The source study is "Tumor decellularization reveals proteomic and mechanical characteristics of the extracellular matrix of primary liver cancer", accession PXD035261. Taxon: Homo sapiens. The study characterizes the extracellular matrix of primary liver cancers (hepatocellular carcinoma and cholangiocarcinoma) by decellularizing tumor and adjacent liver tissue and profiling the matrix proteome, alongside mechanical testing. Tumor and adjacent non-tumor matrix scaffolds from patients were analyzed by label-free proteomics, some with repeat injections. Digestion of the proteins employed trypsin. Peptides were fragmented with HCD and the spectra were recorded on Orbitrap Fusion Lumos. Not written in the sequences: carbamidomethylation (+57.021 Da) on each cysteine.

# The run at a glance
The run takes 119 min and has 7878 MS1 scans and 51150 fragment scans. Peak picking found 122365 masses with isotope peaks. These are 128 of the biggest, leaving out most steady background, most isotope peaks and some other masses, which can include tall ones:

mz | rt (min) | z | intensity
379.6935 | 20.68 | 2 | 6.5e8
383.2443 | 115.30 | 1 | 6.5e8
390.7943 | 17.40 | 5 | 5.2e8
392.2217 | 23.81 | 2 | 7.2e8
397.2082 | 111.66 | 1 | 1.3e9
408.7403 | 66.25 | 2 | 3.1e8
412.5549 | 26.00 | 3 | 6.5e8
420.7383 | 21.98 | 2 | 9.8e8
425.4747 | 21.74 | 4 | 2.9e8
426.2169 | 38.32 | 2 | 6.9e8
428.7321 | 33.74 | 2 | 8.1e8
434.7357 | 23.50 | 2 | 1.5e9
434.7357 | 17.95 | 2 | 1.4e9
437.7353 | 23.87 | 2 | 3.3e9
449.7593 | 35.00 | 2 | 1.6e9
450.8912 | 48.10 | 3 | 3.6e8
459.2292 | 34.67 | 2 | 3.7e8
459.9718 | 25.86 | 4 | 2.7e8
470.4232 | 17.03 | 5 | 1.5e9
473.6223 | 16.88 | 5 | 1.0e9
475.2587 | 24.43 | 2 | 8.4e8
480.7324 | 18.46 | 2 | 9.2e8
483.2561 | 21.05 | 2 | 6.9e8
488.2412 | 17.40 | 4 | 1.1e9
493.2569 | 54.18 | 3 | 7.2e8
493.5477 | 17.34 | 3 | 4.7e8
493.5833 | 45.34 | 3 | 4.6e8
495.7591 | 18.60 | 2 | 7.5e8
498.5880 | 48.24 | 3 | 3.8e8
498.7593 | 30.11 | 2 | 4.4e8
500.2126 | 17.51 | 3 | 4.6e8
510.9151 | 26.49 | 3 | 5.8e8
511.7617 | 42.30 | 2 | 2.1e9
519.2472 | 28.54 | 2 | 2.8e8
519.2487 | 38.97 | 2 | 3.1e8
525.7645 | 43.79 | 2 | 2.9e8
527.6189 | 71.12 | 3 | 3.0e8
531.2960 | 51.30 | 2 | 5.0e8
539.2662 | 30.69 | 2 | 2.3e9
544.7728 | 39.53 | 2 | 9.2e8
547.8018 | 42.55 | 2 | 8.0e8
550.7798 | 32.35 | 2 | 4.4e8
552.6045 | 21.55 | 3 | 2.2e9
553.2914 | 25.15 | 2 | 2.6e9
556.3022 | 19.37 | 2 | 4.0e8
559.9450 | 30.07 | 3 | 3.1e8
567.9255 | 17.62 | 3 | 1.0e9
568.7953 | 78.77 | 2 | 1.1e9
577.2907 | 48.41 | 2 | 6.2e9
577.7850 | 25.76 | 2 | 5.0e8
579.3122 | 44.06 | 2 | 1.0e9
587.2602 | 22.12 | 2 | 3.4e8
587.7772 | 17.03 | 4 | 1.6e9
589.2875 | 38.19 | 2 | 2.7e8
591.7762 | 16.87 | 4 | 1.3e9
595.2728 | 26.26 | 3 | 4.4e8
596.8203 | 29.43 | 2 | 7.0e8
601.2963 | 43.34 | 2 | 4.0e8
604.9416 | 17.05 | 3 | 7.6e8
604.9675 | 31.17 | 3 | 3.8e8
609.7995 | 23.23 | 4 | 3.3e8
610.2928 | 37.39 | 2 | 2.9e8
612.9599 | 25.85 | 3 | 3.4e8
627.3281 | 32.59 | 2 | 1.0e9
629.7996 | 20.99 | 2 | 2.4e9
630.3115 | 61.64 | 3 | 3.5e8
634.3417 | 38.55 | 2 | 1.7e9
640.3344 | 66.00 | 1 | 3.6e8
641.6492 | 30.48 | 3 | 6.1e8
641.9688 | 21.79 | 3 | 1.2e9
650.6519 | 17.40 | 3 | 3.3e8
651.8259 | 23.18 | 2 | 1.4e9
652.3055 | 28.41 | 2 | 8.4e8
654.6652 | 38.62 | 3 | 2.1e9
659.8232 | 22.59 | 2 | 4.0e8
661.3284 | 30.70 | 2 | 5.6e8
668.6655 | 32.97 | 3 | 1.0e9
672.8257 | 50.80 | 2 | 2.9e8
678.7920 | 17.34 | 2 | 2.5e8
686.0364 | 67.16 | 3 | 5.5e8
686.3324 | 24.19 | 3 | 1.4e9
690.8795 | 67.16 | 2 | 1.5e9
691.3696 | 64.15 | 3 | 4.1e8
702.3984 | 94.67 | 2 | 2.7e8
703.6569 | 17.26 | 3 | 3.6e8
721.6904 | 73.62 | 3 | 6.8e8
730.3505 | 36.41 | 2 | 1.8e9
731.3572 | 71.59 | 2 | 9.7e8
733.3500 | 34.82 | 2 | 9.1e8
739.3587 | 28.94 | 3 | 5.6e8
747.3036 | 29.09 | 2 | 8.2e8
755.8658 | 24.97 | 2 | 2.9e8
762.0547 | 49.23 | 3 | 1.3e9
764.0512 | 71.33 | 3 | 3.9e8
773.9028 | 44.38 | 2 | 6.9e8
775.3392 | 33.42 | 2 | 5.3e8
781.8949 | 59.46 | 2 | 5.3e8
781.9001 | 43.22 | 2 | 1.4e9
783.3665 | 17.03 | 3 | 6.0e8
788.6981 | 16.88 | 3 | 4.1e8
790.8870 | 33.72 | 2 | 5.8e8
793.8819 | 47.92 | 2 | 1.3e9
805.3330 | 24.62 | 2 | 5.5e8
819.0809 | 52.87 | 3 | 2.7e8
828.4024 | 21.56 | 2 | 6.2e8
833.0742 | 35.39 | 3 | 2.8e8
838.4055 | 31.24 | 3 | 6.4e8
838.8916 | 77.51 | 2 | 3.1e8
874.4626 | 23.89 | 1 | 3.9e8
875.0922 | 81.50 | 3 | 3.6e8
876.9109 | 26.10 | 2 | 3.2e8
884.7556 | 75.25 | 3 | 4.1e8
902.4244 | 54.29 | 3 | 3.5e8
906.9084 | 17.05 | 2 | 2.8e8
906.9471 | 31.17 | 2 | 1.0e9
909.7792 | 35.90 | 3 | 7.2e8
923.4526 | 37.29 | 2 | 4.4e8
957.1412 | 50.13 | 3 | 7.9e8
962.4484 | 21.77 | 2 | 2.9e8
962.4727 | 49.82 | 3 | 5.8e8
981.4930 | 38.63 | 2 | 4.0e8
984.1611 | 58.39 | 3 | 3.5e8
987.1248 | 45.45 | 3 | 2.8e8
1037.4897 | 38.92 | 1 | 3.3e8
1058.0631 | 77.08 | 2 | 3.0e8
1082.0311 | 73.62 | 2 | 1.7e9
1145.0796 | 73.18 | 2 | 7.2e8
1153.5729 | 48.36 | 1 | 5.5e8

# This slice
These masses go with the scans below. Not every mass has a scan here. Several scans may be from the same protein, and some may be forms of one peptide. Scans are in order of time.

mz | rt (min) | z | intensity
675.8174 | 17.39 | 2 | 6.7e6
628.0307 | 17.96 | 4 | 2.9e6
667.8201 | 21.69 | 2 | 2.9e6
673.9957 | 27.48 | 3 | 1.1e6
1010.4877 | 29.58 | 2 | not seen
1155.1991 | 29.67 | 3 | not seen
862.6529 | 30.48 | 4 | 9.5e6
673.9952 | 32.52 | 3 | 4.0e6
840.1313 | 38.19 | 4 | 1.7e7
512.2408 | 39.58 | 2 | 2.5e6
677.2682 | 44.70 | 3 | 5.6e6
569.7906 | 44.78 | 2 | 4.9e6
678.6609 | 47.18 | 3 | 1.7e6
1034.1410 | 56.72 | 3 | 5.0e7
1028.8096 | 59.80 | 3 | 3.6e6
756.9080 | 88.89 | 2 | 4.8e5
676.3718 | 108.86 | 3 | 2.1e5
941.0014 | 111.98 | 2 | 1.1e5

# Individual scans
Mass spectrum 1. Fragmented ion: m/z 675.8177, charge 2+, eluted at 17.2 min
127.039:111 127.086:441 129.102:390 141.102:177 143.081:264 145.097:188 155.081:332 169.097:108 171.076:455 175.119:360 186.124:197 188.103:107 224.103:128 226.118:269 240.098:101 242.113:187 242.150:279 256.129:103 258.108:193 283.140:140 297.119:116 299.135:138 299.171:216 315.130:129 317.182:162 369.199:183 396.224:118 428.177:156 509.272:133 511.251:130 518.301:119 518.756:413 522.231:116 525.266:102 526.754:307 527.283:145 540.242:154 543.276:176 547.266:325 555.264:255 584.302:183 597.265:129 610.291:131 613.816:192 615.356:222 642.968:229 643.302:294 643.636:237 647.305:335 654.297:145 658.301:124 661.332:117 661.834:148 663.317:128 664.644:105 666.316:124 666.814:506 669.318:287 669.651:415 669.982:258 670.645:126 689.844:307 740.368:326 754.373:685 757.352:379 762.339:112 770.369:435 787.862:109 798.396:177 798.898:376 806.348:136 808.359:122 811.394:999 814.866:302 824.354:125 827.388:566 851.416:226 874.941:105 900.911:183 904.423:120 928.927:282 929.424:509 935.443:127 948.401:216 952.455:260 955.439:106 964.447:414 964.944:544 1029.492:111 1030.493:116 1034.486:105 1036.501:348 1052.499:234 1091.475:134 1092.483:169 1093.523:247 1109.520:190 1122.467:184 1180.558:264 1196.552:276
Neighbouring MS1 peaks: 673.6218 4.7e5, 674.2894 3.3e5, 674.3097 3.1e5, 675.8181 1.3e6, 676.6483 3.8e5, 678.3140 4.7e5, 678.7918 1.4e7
Annotation: no ion series assigned
Putative IDs: unassigned

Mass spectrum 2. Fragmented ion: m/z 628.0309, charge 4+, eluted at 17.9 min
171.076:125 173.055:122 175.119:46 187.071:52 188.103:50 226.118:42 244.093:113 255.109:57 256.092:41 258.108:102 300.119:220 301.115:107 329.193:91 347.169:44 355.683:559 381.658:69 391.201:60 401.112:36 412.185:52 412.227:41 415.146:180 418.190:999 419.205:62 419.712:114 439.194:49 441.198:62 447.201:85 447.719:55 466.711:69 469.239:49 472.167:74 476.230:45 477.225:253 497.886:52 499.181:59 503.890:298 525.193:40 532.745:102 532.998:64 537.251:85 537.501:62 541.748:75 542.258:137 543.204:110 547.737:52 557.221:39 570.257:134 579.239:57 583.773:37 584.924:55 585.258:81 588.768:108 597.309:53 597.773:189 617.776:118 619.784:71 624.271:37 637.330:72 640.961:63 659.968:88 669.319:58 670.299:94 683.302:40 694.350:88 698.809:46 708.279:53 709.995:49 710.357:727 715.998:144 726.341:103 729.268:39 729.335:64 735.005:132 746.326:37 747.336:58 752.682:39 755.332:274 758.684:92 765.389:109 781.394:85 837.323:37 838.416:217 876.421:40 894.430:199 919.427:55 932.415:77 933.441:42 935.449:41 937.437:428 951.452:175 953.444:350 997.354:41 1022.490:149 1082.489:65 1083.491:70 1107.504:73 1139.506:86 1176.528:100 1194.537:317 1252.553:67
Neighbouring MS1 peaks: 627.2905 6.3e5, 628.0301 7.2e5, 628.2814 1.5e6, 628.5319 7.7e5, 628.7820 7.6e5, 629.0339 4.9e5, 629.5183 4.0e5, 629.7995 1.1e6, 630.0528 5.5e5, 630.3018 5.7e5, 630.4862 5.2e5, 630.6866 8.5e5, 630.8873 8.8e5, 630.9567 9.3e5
Annotation: 173.055 (b2), 175.119 (y1), 244.093 (b3), 301.115 (b4), 329.193 (y3), 412.227 (y4-64), 476.230 (y4), 588.768 (b14-18^2), 597.309 (y6-64), 597.773 (b14^2), 710.357 (y7-64), 781.394 (y8-64), 838.416 (y9-64), 919.427 (b11-18), 937.437 (b11), 1107.504 (b13), 1176.528 (b14-18), 1194.537 (b14)
Putative IDs:
1. GDAGPAGPKGEP[Oxidation]GSP[Oxidation]GENGAP[Oxidation]GQM[Oxidation]GPR (about even)

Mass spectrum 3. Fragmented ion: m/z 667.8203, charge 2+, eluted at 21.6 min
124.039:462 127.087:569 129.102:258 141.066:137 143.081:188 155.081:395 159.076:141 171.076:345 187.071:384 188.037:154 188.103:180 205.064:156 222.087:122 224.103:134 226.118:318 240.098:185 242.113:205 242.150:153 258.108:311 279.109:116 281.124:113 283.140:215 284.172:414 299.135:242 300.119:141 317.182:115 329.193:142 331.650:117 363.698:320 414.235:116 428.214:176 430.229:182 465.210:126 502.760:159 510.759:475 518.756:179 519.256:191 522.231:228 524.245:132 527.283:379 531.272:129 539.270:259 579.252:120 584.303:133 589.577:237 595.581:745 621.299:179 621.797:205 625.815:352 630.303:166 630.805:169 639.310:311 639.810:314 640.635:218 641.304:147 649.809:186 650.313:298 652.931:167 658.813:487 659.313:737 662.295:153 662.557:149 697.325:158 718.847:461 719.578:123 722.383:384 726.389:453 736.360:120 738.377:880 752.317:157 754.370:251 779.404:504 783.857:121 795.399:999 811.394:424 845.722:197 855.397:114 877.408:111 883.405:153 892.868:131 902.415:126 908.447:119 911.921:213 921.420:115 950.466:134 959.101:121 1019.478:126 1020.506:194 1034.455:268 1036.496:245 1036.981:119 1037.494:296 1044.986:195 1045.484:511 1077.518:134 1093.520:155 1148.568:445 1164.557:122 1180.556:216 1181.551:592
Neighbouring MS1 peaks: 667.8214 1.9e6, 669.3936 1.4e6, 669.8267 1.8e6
Annotation: 127.087 (a2), 129.102 (y1-18), 155.081 (b2), 224.103 (b3-18), 242.113 (b3), 242.150 (y2-18), 281.124 (b4-18), 283.140 (internal-GPQ), 299.135 (b4), 317.182 (y3), 430.229 (y4), 518.756 (y11^2), 519.256 (y11^2+i), 524.245 (b6), 527.283 (y5), 584.303 (y6), 630.303 (y14-18^2), 630.805 (y14-18^2+i), 639.310 (y14^2), 639.810 (y14^2+i), 658.813 (precursor-18^2), 659.313 (precursor-17^2), 754.370 (y8), 811.394 (y9), 1019.478 (y11-17), 1036.496 (y11), 1037.494 (y11+i), 1093.520 (y12), 1180.556 (y13)
Putative IDs:
1. GPSGPQGP[Oxidation]GGPP[Oxidation]GP[Oxidation]K (less likely)
2. GPSGP[Oxidation]QGPGGPP[Oxidation]GP[Oxidation]K (less likely)
Positional isomers that this scan does not fully resolve.

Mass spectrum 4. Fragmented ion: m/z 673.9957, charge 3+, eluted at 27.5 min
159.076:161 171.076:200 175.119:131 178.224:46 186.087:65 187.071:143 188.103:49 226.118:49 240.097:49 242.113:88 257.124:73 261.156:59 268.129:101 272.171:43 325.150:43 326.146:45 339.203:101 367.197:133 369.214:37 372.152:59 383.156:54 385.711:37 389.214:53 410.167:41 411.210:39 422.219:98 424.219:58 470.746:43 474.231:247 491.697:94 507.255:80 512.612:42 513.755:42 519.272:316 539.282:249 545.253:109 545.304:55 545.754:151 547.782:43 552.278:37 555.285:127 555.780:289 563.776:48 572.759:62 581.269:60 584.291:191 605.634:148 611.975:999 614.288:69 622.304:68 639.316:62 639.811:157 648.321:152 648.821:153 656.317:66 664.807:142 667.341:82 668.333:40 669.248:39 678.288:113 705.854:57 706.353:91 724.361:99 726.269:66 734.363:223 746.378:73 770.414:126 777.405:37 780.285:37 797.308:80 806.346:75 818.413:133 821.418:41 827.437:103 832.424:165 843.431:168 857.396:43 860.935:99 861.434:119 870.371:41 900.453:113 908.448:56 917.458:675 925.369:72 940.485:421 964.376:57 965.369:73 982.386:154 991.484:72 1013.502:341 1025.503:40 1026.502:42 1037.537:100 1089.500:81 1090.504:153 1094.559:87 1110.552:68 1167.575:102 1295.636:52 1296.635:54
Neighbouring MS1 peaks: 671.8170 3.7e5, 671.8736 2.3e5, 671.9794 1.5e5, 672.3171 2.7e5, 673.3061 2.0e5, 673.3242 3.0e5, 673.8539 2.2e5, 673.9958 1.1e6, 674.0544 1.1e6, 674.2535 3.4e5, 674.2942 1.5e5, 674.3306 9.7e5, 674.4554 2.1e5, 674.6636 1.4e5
Annotation: 159.076 (a2), 175.119 (y1), 187.071 (b2), 226.118 (internal-GPA), 268.129 (internal-GPP[Oxidation]), 325.150 (internal-GPP[Oxidation]G), 369.214 (internal-P[Oxidation]VGV), 422.219 (y8^2), 507.255 (y10^2), 539.282 (internal-P[Oxidation]GP[Oxidation]VGV), 555.780 (y11^2), 584.291 (y12^2), 611.975 (y19^3), 639.316 (y13-18^2), 639.811 (y13-17^2), 648.321 (y13^2), 648.821 (y13^2+i), 746.378 (y7), 832.424 (y17^2), 843.431 (y8), 860.935 (y18^2), 861.434 (y18^2+i), 900.453 (y9), 908.448 (y19-18^2), 917.458 (y19^2), 1013.502 (y10), 1110.552 (y11), 1167.575 (y12), 1295.636 (y13), 1296.635 (y13+i)
Putative IDs:
1. GEP[Oxidation]GP[Oxidation]VGVQGPP[Oxidation]GPAGEEGKR (more likely than not)

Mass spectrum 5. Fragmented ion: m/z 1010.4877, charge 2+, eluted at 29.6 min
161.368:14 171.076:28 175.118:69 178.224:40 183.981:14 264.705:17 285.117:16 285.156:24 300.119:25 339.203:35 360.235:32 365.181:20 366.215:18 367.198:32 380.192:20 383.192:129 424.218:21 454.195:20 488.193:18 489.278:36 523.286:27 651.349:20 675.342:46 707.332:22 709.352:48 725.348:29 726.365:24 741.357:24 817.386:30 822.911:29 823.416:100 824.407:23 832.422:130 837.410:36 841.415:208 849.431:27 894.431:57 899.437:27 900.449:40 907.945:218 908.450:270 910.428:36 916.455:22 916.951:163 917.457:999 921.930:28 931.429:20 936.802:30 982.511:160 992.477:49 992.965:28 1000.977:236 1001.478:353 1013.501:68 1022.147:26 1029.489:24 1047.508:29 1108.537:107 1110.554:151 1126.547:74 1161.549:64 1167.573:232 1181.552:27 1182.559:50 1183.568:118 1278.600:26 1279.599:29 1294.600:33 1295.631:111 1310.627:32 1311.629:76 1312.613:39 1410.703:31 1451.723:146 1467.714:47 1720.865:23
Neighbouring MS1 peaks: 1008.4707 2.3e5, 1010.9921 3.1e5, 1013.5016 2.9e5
Annotation: 171.076 (internal-P[Oxidation]G), 175.118 (y1), 285.156 (internal-GVQ), 300.119 (b3), 360.235 (y3), 367.198 (internal-P[Oxidation]GPV), 424.218 (internal-P[Oxidation]GPVG), 454.195 (b5), 489.278 (y4), 523.286 (internal-P[Oxidation]GPVGV), 675.342 (y6), 709.352 (b8), 823.416 (y17-18^2), 832.422 (y17^2), 837.410 (b9), 894.431 (b10), 900.449 (y9), 908.450 (y19-18^2), 917.457 (y19^2), 1001.478 (precursor-18^2), 1013.501 (y10), 1108.537 (y11-18), 1126.547 (y11), 1183.568 (y12), 1294.600 (y13-17), 1311.629 (y13), 1410.703 (y14), 1467.714 (y15), 1720.865 (y18)
Putative IDs:
1. GEP[Oxidation]GPVGVQGP[Oxidation]P[Oxidation]GPAGEEGKR (less likely)
2. GEP[Oxidation]GPVGVQGPP[Oxidation]GP[Oxidation]AGEEGKR (less likely)
3. GEP[Oxidation]GPVGVQGP[Oxidation]PGP[Oxidation]AGEEGKR (less likely)
Positional isomers that this scan does not fully resolve.

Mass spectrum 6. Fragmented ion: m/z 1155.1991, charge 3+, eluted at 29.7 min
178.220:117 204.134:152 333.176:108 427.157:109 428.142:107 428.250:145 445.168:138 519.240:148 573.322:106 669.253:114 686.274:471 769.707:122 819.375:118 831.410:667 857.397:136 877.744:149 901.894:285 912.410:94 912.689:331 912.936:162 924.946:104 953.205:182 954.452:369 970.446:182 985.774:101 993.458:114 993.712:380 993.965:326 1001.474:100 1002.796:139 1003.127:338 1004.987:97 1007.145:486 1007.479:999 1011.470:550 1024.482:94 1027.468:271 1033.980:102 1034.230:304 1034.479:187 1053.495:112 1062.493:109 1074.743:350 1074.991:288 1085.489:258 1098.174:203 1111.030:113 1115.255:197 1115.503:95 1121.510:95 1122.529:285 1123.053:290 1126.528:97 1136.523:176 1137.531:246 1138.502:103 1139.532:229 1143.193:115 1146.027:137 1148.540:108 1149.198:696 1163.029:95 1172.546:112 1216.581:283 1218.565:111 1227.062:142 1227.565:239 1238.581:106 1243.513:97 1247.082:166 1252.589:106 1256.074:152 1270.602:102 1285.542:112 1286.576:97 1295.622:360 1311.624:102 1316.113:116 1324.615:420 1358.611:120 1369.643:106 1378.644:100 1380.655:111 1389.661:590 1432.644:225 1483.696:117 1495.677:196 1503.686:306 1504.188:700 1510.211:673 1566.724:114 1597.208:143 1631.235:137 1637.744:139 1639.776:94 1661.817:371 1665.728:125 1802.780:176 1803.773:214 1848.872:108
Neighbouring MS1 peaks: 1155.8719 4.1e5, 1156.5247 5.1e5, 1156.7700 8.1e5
Annotation: 204.134 (y2), 333.176 (y3), 427.157 (b5-18), 428.142 (b5-17), 445.168 (b5), 519.240 (y5), 669.253 (b8-17), 686.274 (b8), 857.397 (y9), 954.452 (y10), 993.458 (y11-18), 1011.470 (y11), 1098.174 (y36^3), 1111.030 (y24^2), 1139.532 (y12), 1149.198 (precursor-18^3), 1163.029 (b26^2), 1227.062 (b27^2), 1227.565 (b27^2+i), 1243.513 (b14), 1252.589 (y27-17^2), 1295.622 (y14), 1324.615 (y29-17^2), 1380.655 (y30-18^2), 1389.661 (y30^2), 1510.211 (y33^2), 1637.744 (y36-18^2)
Putative IDs:
1. GNSGEP[Oxidation]GAP[Oxidation]GSKGDTGAKGEP[Oxidation]GP[Oxidation]VGVQGPP[Oxidation]GPAGEEGK (less likely)

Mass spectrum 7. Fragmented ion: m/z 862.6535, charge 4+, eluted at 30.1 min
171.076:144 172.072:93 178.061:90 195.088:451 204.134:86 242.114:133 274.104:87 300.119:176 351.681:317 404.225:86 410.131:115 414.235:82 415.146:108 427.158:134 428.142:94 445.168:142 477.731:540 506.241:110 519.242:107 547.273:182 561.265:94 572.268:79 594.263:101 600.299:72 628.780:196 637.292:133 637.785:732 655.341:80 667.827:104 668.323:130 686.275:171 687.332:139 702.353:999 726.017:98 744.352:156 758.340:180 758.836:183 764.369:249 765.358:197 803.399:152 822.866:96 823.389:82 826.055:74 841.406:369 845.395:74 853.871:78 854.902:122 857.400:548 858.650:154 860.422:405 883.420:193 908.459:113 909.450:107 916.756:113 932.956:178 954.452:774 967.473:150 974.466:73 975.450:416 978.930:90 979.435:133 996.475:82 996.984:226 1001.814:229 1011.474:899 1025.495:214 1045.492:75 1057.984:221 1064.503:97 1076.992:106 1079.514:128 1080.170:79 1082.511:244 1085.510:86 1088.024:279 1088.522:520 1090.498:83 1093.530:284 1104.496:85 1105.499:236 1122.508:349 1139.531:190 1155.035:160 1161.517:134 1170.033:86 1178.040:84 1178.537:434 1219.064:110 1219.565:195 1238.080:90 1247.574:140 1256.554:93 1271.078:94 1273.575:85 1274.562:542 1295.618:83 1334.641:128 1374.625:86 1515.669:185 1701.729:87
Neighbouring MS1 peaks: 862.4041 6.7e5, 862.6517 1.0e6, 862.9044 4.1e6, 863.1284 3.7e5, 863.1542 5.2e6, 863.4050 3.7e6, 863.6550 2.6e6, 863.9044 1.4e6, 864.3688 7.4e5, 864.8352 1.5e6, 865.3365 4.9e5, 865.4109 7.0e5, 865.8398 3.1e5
Annotation: 172.072 (b2), 204.134 (y2), 242.114 (internal-P[Oxidation]GA), 274.104 (internal-SGE), 300.119 (internal-GEP[Oxidation]), 427.158 (b5-18), 428.142 (b5-17), 445.168 (b5), 477.731 (y10^2), 506.241 (y11^2), 519.242 (y5), 561.265 (y12-18^2), 572.268 (y6-18), 686.275 (b8), 687.332 (y7), 744.352 (y8), 857.400 (y9), 954.452 (y10), 978.930 (b22^2), 979.435 (b22^2+i), 1001.814 (y33^3), 1011.474 (y11), 1076.992 (b24^2), 1105.499 (b25^2), 1122.508 (y12-17), 1139.531 (y12), 1155.035 (b26^2), 1219.064 (b27^2), 1219.565 (b27^2+i), 1247.574 (b28^2), 1295.618 (y14)
Putative IDs:
1. GNSGEP[Oxidation]GAP[Oxidation]GSKGDTGAKGEP[Oxidation]GPVGVQGPP[Oxidation]GPAGEEGK (less likely)

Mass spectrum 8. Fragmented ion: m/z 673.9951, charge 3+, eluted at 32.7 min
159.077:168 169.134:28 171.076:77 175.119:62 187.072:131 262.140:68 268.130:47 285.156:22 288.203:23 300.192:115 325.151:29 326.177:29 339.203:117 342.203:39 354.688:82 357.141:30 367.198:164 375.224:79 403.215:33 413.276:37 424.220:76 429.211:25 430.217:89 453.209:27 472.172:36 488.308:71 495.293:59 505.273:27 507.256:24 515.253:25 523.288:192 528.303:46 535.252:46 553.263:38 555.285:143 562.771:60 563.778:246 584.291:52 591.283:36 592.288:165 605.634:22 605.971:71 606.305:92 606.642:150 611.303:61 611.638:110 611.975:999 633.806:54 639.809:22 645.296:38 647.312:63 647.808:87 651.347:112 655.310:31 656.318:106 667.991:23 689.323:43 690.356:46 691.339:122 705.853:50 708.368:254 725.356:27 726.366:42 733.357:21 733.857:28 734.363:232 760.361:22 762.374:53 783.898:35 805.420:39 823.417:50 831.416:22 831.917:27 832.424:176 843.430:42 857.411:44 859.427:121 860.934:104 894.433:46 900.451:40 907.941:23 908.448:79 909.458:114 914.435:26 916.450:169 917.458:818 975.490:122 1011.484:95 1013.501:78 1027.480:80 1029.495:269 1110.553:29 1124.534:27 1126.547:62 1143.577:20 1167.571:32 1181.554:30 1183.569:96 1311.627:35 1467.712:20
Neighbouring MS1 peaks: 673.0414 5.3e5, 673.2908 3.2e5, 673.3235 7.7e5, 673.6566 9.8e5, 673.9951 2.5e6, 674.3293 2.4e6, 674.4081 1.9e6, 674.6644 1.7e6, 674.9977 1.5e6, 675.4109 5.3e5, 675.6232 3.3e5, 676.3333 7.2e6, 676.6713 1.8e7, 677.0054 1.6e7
Annotation: no ion series assigned
Putative IDs: no reliable match

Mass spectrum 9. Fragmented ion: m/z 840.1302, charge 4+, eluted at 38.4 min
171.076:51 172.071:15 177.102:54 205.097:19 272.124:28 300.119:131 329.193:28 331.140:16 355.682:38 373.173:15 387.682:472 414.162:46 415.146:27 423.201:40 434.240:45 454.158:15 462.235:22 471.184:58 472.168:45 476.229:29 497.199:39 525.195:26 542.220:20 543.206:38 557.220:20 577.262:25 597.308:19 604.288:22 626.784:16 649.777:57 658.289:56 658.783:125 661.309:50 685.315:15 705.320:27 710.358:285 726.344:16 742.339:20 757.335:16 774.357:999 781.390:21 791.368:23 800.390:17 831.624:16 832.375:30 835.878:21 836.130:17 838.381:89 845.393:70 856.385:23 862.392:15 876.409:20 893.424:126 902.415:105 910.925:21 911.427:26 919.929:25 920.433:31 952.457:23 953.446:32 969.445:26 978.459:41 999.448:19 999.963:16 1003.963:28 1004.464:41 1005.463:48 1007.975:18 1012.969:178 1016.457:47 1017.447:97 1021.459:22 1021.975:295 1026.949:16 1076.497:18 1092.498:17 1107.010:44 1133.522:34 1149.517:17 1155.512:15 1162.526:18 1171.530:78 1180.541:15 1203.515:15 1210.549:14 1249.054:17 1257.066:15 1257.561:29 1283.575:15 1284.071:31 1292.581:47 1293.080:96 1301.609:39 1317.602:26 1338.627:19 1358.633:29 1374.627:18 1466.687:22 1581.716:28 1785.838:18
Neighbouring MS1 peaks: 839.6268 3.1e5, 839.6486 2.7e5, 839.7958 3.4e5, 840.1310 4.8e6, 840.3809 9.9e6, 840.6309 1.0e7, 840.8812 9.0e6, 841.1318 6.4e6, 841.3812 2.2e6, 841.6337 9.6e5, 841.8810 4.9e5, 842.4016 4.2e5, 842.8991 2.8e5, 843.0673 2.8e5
Annotation: 171.076 (internal-GP[Oxidation]), 172.071 (internal-NG), 177.102 (a2), 205.097 (b2), 300.119 (internal-GEP[Oxidation]), 329.193 (y3), 331.140 (b4-18), 355.682 (y7-64^2), 373.173 (internal-SGLD), 387.682 (y7^2), 414.162 (internal-P[Oxidation]GEN), 423.201 (y8^2), 434.240 (a5), 462.235 (b5), 471.184 (internal-P[Oxidation]GENG), 476.229 (y4), 542.220 (internal-P[Oxidation]GENGA), 557.220 (internal-P[Oxidation]GSP[Oxidation]GE), 577.262 (b6), 597.308 (y6-64), 604.288 (y5), 649.777 (y13-17^2), 658.289 (y13^2), 661.309 (y6), 705.320 (b8), 710.358 (y7-64), 742.339 (y23^3), 757.335 (y7-17), 774.357 (y7), 781.390 (y8-64), 800.390 (b18^2), 835.878 (precursor-17^4), 836.130 (precursor-17^4+i), 838.381 (b28^3), 845.393 (y8), 893.424 (b20^2), 902.415 (y9), 952.457 (y10-64), 969.445 (b22-18^2), 978.459 (b22^2), 1005.463 (b11), 1012.969 (b23-18^2), 1016.457 (y10), 1021.975 (b23^2), 1076.497 (b12), 1107.010 (b25^2), 1133.522 (b13), 1162.526 (b26-18^2), 1171.530 (b26^2), 1257.066 (b28^2), 1257.561 (b28^2+i), 1283.575 (b29-18^2), 1284.071 (b29-17^2), 1292.581 (b29^2), 1293.080 (b29^2+i), 1301.609 (b15), 1358.633 (b16), 1785.838 (b20)
Putative IDs:
1. GFSGLDGAKGDAGPAGP[Oxidation]KGEP[Oxidation]GSP[Oxidation]GENGAP[Oxidation]GQM[Oxidation]GPR (about even)
2. GFSGLDGAKGDAGP[Oxidation]AGPKGEP[Oxidation]GSP[Oxidation]GENGAP[Oxidation]GQM[Oxidation]GPR (less likely)
Positional isomers that this scan does not fully resolve.

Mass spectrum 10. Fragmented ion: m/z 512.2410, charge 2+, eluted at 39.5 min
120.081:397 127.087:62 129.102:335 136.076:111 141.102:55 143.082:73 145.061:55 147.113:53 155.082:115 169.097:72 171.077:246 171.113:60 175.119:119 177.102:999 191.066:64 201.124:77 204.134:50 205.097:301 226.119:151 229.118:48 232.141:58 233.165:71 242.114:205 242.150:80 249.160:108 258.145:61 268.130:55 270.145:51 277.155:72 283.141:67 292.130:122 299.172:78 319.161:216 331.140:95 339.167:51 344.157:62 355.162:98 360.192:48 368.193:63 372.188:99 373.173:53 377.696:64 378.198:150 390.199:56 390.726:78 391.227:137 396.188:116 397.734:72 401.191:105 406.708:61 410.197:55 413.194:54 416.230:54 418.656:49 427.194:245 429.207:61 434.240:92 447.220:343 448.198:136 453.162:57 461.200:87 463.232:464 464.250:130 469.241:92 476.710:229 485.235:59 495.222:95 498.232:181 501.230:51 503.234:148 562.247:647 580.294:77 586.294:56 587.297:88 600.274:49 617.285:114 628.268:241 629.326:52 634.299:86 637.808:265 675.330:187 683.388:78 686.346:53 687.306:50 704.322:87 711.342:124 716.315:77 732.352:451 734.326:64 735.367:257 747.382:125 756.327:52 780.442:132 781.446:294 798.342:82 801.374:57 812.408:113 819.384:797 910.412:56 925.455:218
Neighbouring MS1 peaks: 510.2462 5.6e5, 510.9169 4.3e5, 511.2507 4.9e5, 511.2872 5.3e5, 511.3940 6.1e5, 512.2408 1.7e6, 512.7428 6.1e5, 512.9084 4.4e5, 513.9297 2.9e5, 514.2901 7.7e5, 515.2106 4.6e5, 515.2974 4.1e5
Annotation: 120.081 (immonium F), 177.102 (a2), 191.066 (y2), 205.097 (b2), 258.145 (internal-SGL), 292.130 (b3), 319.161 (y3), 331.140 (b4-18), 372.188 (y4-18), 373.173 (y4-17), 390.199 (y4), 401.191 (y9-18^2), 410.197 (y9^2), 429.207 (y5-18), 447.220 (y5), 503.234 (precursor-18^2), 562.247 (y6), 675.330 (y7), 687.306 (b8-18), 732.352 (y8), 801.374 (y9-18), 819.384 (y9)
Putative IDs:
1. GFSGLDGAKGD (almost certain)

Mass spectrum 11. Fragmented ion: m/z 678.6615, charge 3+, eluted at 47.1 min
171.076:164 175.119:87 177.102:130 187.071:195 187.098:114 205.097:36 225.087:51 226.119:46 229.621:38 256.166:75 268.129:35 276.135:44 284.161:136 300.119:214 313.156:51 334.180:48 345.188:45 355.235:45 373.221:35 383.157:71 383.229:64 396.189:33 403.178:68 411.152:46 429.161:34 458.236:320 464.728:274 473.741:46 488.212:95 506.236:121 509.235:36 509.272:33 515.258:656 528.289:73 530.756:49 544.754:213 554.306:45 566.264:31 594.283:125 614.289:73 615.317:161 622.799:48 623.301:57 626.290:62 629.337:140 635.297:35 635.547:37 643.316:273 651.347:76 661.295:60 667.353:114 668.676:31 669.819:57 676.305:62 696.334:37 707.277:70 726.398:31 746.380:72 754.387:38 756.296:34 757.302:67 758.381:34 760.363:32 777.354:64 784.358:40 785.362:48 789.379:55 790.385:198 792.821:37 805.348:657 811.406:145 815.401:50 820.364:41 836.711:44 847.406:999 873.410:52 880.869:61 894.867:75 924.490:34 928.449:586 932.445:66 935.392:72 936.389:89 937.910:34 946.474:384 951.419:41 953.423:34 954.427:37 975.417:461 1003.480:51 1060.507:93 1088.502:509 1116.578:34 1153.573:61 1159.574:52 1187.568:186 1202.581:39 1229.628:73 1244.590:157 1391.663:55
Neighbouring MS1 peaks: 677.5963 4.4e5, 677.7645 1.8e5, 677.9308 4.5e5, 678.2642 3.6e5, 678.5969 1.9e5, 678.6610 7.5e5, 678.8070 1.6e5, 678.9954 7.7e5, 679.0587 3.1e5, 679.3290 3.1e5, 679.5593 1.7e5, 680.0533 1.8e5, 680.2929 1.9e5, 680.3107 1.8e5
Annotation: no ion series assigned
Putative IDs: not identified

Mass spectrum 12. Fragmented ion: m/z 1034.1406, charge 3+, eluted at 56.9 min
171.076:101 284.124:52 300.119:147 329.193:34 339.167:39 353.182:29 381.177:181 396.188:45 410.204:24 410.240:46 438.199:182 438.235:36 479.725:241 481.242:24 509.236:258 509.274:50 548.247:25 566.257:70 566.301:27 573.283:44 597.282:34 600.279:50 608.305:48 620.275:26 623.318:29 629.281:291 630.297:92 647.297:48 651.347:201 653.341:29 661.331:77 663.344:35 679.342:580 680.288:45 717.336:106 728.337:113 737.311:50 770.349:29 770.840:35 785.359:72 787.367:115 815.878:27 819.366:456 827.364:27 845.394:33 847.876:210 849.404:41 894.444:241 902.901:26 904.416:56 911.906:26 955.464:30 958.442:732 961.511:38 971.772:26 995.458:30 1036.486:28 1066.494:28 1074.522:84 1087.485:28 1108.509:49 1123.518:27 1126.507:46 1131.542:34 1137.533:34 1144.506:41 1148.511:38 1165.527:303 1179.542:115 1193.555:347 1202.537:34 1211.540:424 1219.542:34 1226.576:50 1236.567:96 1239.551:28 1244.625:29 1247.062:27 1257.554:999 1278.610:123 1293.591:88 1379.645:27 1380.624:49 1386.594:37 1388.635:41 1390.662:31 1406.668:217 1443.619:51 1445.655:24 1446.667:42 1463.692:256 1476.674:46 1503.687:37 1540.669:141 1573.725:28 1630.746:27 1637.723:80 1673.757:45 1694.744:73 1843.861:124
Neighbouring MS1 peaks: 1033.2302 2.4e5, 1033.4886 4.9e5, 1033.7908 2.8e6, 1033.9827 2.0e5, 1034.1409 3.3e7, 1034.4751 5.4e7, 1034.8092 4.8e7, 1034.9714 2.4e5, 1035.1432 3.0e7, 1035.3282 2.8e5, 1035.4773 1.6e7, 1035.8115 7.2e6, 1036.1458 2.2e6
Annotation: 171.076 (internal-P[Oxidation]G), 284.124 (internal-PGE), 300.119 (internal-GEP[Oxidation]), 329.193 (y3), 339.167 (internal-PP[Oxidation]GA), 381.177 (internal-P[Oxidation]GPP[Oxidation]), 396.188 (internal-P[Oxidation]GPQ), 410.240 (a5), 438.199 (internal-P[Oxidation]GPP[Oxidation]G), 438.235 (b5), 479.725 (y10^2), 509.236 (internal-P[Oxidation]GPP[Oxidation]GA), 573.283 (y5), 597.282 (y13-64^2), 600.279 (internal-P[Oxidation]GPQGF), 608.305 (b7), 620.275 (y13-18^2), 629.281 (y13^2), 630.297 (y6), 651.347 (a8), 653.341 (y7-64), 661.331 (b8-18), 679.342 (b8), 717.336 (y7), 770.840 (y16^2), 787.367 (y17-64^2), 815.878 (y18-64^2), 819.366 (y17^2), 845.394 (y9), 847.876 (y18^2), 849.404 (b10), 894.444 (y10-64), 902.901 (y19-18^2), 911.906 (y19^2), 958.442 (y10), 1074.522 (b12), 1087.485 (y11), 1126.507 (y23^2), 1131.542 (b13), 1144.506 (y12), 1179.542 (y25-64^2), 1193.555 (y13-64), 1202.537 (y25-18^2), 1211.540 (y25^2), 1239.551 (y13-18), 1247.062 (y26^2), 1257.554 (y13), 1278.610 (b14), 1380.624 (y29^2), 1386.594 (y14), 1406.668 (b15), 1443.619 (y15), 1446.667 (b16-17), 1463.692 (b16), 1476.674 (y16-64), 1540.669 (y16), 1573.725 (y17-64), 1630.746 (y18-64), 1637.723 (y17), 1694.744 (y18), 1843.861 (b20)
Putative IDs:
1. GLP[Oxidation]GPP[Oxidation]GAP[Oxidation]GPQGFQGPPGEP[Oxidation]GEP[Oxidation]GASGPM[Oxidation]GPR (about even)
2. GLP[Oxidation]GPP[Oxidation]GAP[Oxidation]GPQGFQGPPGEP[Oxidation]GEP[Oxidation]GASGP[Oxidation]MGPR (less likely)
Positional isomers that this scan does not fully resolve.

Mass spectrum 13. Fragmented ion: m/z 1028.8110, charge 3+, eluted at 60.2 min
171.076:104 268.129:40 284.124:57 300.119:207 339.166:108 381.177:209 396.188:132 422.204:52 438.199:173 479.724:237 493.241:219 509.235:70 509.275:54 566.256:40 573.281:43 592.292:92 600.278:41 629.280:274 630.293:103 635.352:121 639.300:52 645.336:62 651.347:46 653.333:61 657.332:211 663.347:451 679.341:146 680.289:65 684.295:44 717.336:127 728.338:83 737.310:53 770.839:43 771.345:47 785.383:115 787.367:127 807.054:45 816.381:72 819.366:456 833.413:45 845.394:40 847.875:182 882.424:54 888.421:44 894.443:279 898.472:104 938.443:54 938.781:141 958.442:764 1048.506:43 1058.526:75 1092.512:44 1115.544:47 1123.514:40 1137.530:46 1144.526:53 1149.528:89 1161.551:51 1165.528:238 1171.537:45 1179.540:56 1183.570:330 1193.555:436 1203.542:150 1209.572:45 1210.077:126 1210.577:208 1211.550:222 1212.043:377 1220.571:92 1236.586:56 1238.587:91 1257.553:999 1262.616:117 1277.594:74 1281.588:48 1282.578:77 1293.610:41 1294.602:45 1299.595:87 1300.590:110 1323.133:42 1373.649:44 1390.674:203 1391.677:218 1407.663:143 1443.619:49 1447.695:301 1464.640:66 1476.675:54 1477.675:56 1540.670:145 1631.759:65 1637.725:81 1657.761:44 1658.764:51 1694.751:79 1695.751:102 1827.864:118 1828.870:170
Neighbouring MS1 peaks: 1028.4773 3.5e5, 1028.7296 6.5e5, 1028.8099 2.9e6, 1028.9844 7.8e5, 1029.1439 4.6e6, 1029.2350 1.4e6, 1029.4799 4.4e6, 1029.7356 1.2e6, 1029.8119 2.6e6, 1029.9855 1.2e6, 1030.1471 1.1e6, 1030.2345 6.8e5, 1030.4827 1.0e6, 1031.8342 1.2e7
Annotation: 171.076 (internal-P[Oxidation]G), 268.129 (internal-GPP[Oxidation]), 284.124 (internal-PGE), 300.119 (internal-GEP[Oxidation]), 339.166 (internal-PP[Oxidation]GA), 381.177 (internal-PPGE), 396.188 (internal-P[Oxidation]GPQ), 422.204 (internal-PGPP[Oxidation]G), 479.724 (y10^2), 493.241 (internal-PGPP[Oxidation]GA), 509.235 (internal-PP[Oxidation]GAP[Oxidation]G), 573.281 (y5), 600.278 (internal-P[Oxidation]GPQGF), 629.280 (y13^2), 635.352 (a8), 645.336 (b8-18), 653.333 (y7-64), 663.347 (b8), 717.336 (y7), 770.839 (y16^2), 771.345 (y8-17), 787.367 (y17-64^2), 819.366 (y17^2), 833.413 (b10), 845.394 (y9), 847.875 (y18^2), 894.443 (y10-64), 958.442 (y10), 1058.526 (b12), 1115.544 (b13), 1179.540 (y25-64^2), 1193.555 (y13-64), 1211.550 (y25^2), 1212.043 (y25^2+i), 1257.553 (y13), 1262.616 (b14), 1373.649 (b15-17), 1390.674 (b15), 1391.677 (b15+i), 1443.619 (y15), 1447.695 (b16), 1476.675 (y16-64), 1477.675 (y16-64+i), 1540.670 (y16), 1637.725 (y17), 1694.751 (y18), 1695.751 (y18+i), 1827.864 (b20), 1828.870 (b20+i)
Putative IDs:
1. GLPGPP[Oxidation]GAP[Oxidation]GPQGFQGPPGEP[Oxidation]GEP[Oxidation]GASGPM[Oxidation]GPR (less likely)
2. GLP[Oxidation]GPPGAP[Oxidation]GPQGFQGPPGEP[Oxidation]GEP[Oxidation]GASGPM[Oxidation]GPR (less likely)
3. GLPGPP[Oxidation]GAP[Oxidation]GPQGFQGPPGEP[Oxidation]GEP[Oxidation]GASGP[Oxidation]MGPR (less likely)
4. GLPGPP[Oxidation]GAP[Oxidation]GPQGFQGPPGEP[Oxidation]GEP[Oxidation]GASGPMGP[Oxidation]R (less likely)
Positional isomers that this scan does not fully resolve.

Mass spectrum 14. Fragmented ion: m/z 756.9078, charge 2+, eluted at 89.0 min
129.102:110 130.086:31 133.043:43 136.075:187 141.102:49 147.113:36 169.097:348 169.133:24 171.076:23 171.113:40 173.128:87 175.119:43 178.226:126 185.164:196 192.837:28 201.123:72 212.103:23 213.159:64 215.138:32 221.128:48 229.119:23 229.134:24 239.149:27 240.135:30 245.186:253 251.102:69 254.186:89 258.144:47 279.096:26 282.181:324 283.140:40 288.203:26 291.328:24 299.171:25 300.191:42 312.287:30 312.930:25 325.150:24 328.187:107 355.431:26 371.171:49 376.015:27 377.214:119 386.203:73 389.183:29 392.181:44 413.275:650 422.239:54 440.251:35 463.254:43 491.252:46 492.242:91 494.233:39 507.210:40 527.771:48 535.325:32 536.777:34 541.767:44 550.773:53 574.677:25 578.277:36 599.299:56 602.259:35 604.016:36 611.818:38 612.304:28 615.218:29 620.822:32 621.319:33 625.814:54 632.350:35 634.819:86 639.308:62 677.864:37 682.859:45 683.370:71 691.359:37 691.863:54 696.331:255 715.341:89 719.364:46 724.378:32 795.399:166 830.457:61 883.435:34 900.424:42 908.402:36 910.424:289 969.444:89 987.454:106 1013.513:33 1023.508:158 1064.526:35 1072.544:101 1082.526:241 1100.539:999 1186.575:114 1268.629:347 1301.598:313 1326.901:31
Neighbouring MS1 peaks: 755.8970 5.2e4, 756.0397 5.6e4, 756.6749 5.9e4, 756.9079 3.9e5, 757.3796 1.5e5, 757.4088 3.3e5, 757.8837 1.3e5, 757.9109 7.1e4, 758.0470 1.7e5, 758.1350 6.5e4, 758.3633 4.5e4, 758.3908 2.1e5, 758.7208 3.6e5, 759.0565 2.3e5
Annotation: 133.043 (immonium C(cam)), 239.149 (b2-18), 240.135 (b2-17), 245.186 (y2), 258.144 (internal-SLG), 282.181 (internal-IPA), 386.203 (b3), 413.275 (y4), 494.233 (b9^2), 541.767 (b10-18^2), 550.773 (b10^2), 599.299 (b11^2), 602.259 (internal-PSLGCS), 625.814 (b12-18^2), 634.819 (b12^2), 683.370 (b6), 691.359 (b13^2), 691.863 (b13^2+i), 900.424 (b8), 969.444 (b9-18), 987.454 (b9), 1072.544 (a10), 1082.526 (b10-18), 1100.539 (b10), 1268.629 (b12)
Putative IDs:
1. KQEPSLGCSIPAIL (almost certain)

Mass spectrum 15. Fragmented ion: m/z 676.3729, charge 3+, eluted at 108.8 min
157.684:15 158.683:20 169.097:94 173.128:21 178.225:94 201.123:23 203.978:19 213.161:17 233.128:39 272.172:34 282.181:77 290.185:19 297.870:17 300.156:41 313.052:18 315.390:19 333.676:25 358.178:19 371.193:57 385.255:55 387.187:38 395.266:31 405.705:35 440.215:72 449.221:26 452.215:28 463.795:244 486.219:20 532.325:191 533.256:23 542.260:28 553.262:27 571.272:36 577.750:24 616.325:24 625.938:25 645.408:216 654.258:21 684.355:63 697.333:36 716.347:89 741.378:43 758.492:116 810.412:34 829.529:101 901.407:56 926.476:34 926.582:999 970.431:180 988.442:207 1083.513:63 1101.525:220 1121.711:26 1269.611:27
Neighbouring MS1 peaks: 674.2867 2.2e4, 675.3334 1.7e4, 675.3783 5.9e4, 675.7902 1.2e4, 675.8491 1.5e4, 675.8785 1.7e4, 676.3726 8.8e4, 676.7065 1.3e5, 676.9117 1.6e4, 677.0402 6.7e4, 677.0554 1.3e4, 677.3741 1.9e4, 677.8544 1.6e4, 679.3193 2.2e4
Annotation: 169.097 (internal-PA), 173.128 (internal-SL-28), 201.123 (internal-SL), 272.172 (y2), 282.181 (internal-IPA), 333.676 (b6-18^2), 371.193 (b7^2), 385.255 (y3), 387.187 (b3), 395.266 (internal-IPAI), 463.795 (y8^2), 532.325 (y4), 542.260 (b10-18^2), 553.262 (b5-18), 571.272 (b5), 645.408 (y5), 684.355 (b6), 741.378 (b7), 758.492 (y6), 829.529 (y7), 901.407 (b8), 926.582 (y8), 970.431 (b9-18), 988.442 (b9), 1083.513 (b10-18), 1101.525 (b10), 1269.611 (b12)
Putative IDs:
1. KQ[Deamidated]EPSLGCSIPAILFLPR (almost certain)

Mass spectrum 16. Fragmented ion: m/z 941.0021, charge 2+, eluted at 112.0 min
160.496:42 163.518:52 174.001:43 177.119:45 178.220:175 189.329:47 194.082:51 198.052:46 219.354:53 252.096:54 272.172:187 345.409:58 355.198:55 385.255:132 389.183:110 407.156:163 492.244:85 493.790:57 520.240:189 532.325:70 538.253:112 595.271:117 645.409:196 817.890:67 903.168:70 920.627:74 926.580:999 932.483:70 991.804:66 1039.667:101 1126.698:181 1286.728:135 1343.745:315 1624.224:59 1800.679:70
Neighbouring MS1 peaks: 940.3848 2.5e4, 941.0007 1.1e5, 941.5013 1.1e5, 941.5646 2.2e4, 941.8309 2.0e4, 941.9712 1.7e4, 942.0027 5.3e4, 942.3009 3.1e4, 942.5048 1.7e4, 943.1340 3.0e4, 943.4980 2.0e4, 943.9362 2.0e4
Compared with scan 15, this peptide measures about 146.11 Da lighter. Recurring here: scan 15's y2, y3, y4, y5 and y8. Shifted by that mass: that scan's b6 to 538.253 (b5 here), b7 to 595.271 (b6 here).
Annotation: 272.172 (y2), 355.198 (internal-PSLG), 385.255 (y3), 407.156 (b4-18), 520.240 (b5-18), 532.325 (y4), 538.253 (b5), 595.271 (b6), 645.409 (y5), 926.580 (y8), 932.483 (precursor-17^2), 1039.667 (y9), 1126.698 (y10), 1286.728 (y11), 1343.745 (y12)
Putative IDs:
1. [Gln->pyro-Glu]-QEPSLGCSIPAILFLPR (almost certain)

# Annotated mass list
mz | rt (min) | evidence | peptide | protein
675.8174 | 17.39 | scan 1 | unknown | -
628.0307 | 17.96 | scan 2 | GDAGPAGPKGEP[Oxidation]GSP[Oxidation]GENGAP[Oxidation]GQM[Oxidation]GPR (only a guess) | COL1A1, if the peptide is right
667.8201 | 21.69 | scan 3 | GPSGPQGP[Oxidation]GGPP[Oxidation]GP[Oxidation]K (only a guess) | COL1A1, if the peptide is right
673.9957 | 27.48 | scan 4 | GEP[Oxidation]GP[Oxidation]VGVQGPP[Oxidation]GPAGEEGKR (uncertain) | COL1A1, if the peptide is right
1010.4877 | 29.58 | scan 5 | GEP[Oxidation]GPVGVQGP[Oxidation]P[Oxidation]GPAGEEGKR (only a guess) | COL1A1, if the peptide is right
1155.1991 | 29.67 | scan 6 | GNSGEP[Oxidation]GAP[Oxidation]GSKGDTGAKGEP[Oxidation]GP[Oxidation]VGVQGPP[Oxidation]GPAGEEGK (only a guess) | COL1A1, if the peptide is right
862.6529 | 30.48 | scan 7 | GNSGEP[Oxidation]GAP[Oxidation]GSKGDTGAKGEP[Oxidation]GPVGVQGPP[Oxidation]GPAGEEGK (only a guess) | COL1A1, if the peptide is right
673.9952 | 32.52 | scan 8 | unknown | -
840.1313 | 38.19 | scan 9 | GFSGLDGAKGDAGPAGP[Oxidation]KGEP[Oxidation]GSP[Oxidation]GENGAP[Oxidation]GQM[Oxidation]GPR (only a guess) | COL1A1, if the peptide is right
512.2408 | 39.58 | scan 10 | GFSGLDGAKGD | COL1A1
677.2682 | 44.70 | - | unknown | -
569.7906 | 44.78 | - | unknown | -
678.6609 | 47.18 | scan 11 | unknown | -
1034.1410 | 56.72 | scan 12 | GLP[Oxidation]GPP[Oxidation]GAP[Oxidation]GPQGFQGPPGEP[Oxidation]GEP[Oxidation]GASGPM[Oxidation]GPR (uncertain) | COL1A1, if the peptide is right
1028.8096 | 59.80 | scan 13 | GLPGPP[Oxidation]GAP[Oxidation]GPQGFQGPPGEP[Oxidation]GEP[Oxidation]GASGPM[Oxidation]GPR (only a guess) | COL1A1, if the peptide is right
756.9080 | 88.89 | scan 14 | KQEPSLGCSIPAIL | CCL21
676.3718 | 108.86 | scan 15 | KQ[Deamidated]EPSLGCSIPAILFLPR | CCL21
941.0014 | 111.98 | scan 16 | [Gln->pyro-Glu]-QEPSLGCSIPAILFLPR | CCL21

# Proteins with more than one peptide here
- Scans 14, 15 and 16: 3 peptides of C-C motif chemokine 21 (CCL21, O00585). These scans cover residues 50-67 of its 134 residues.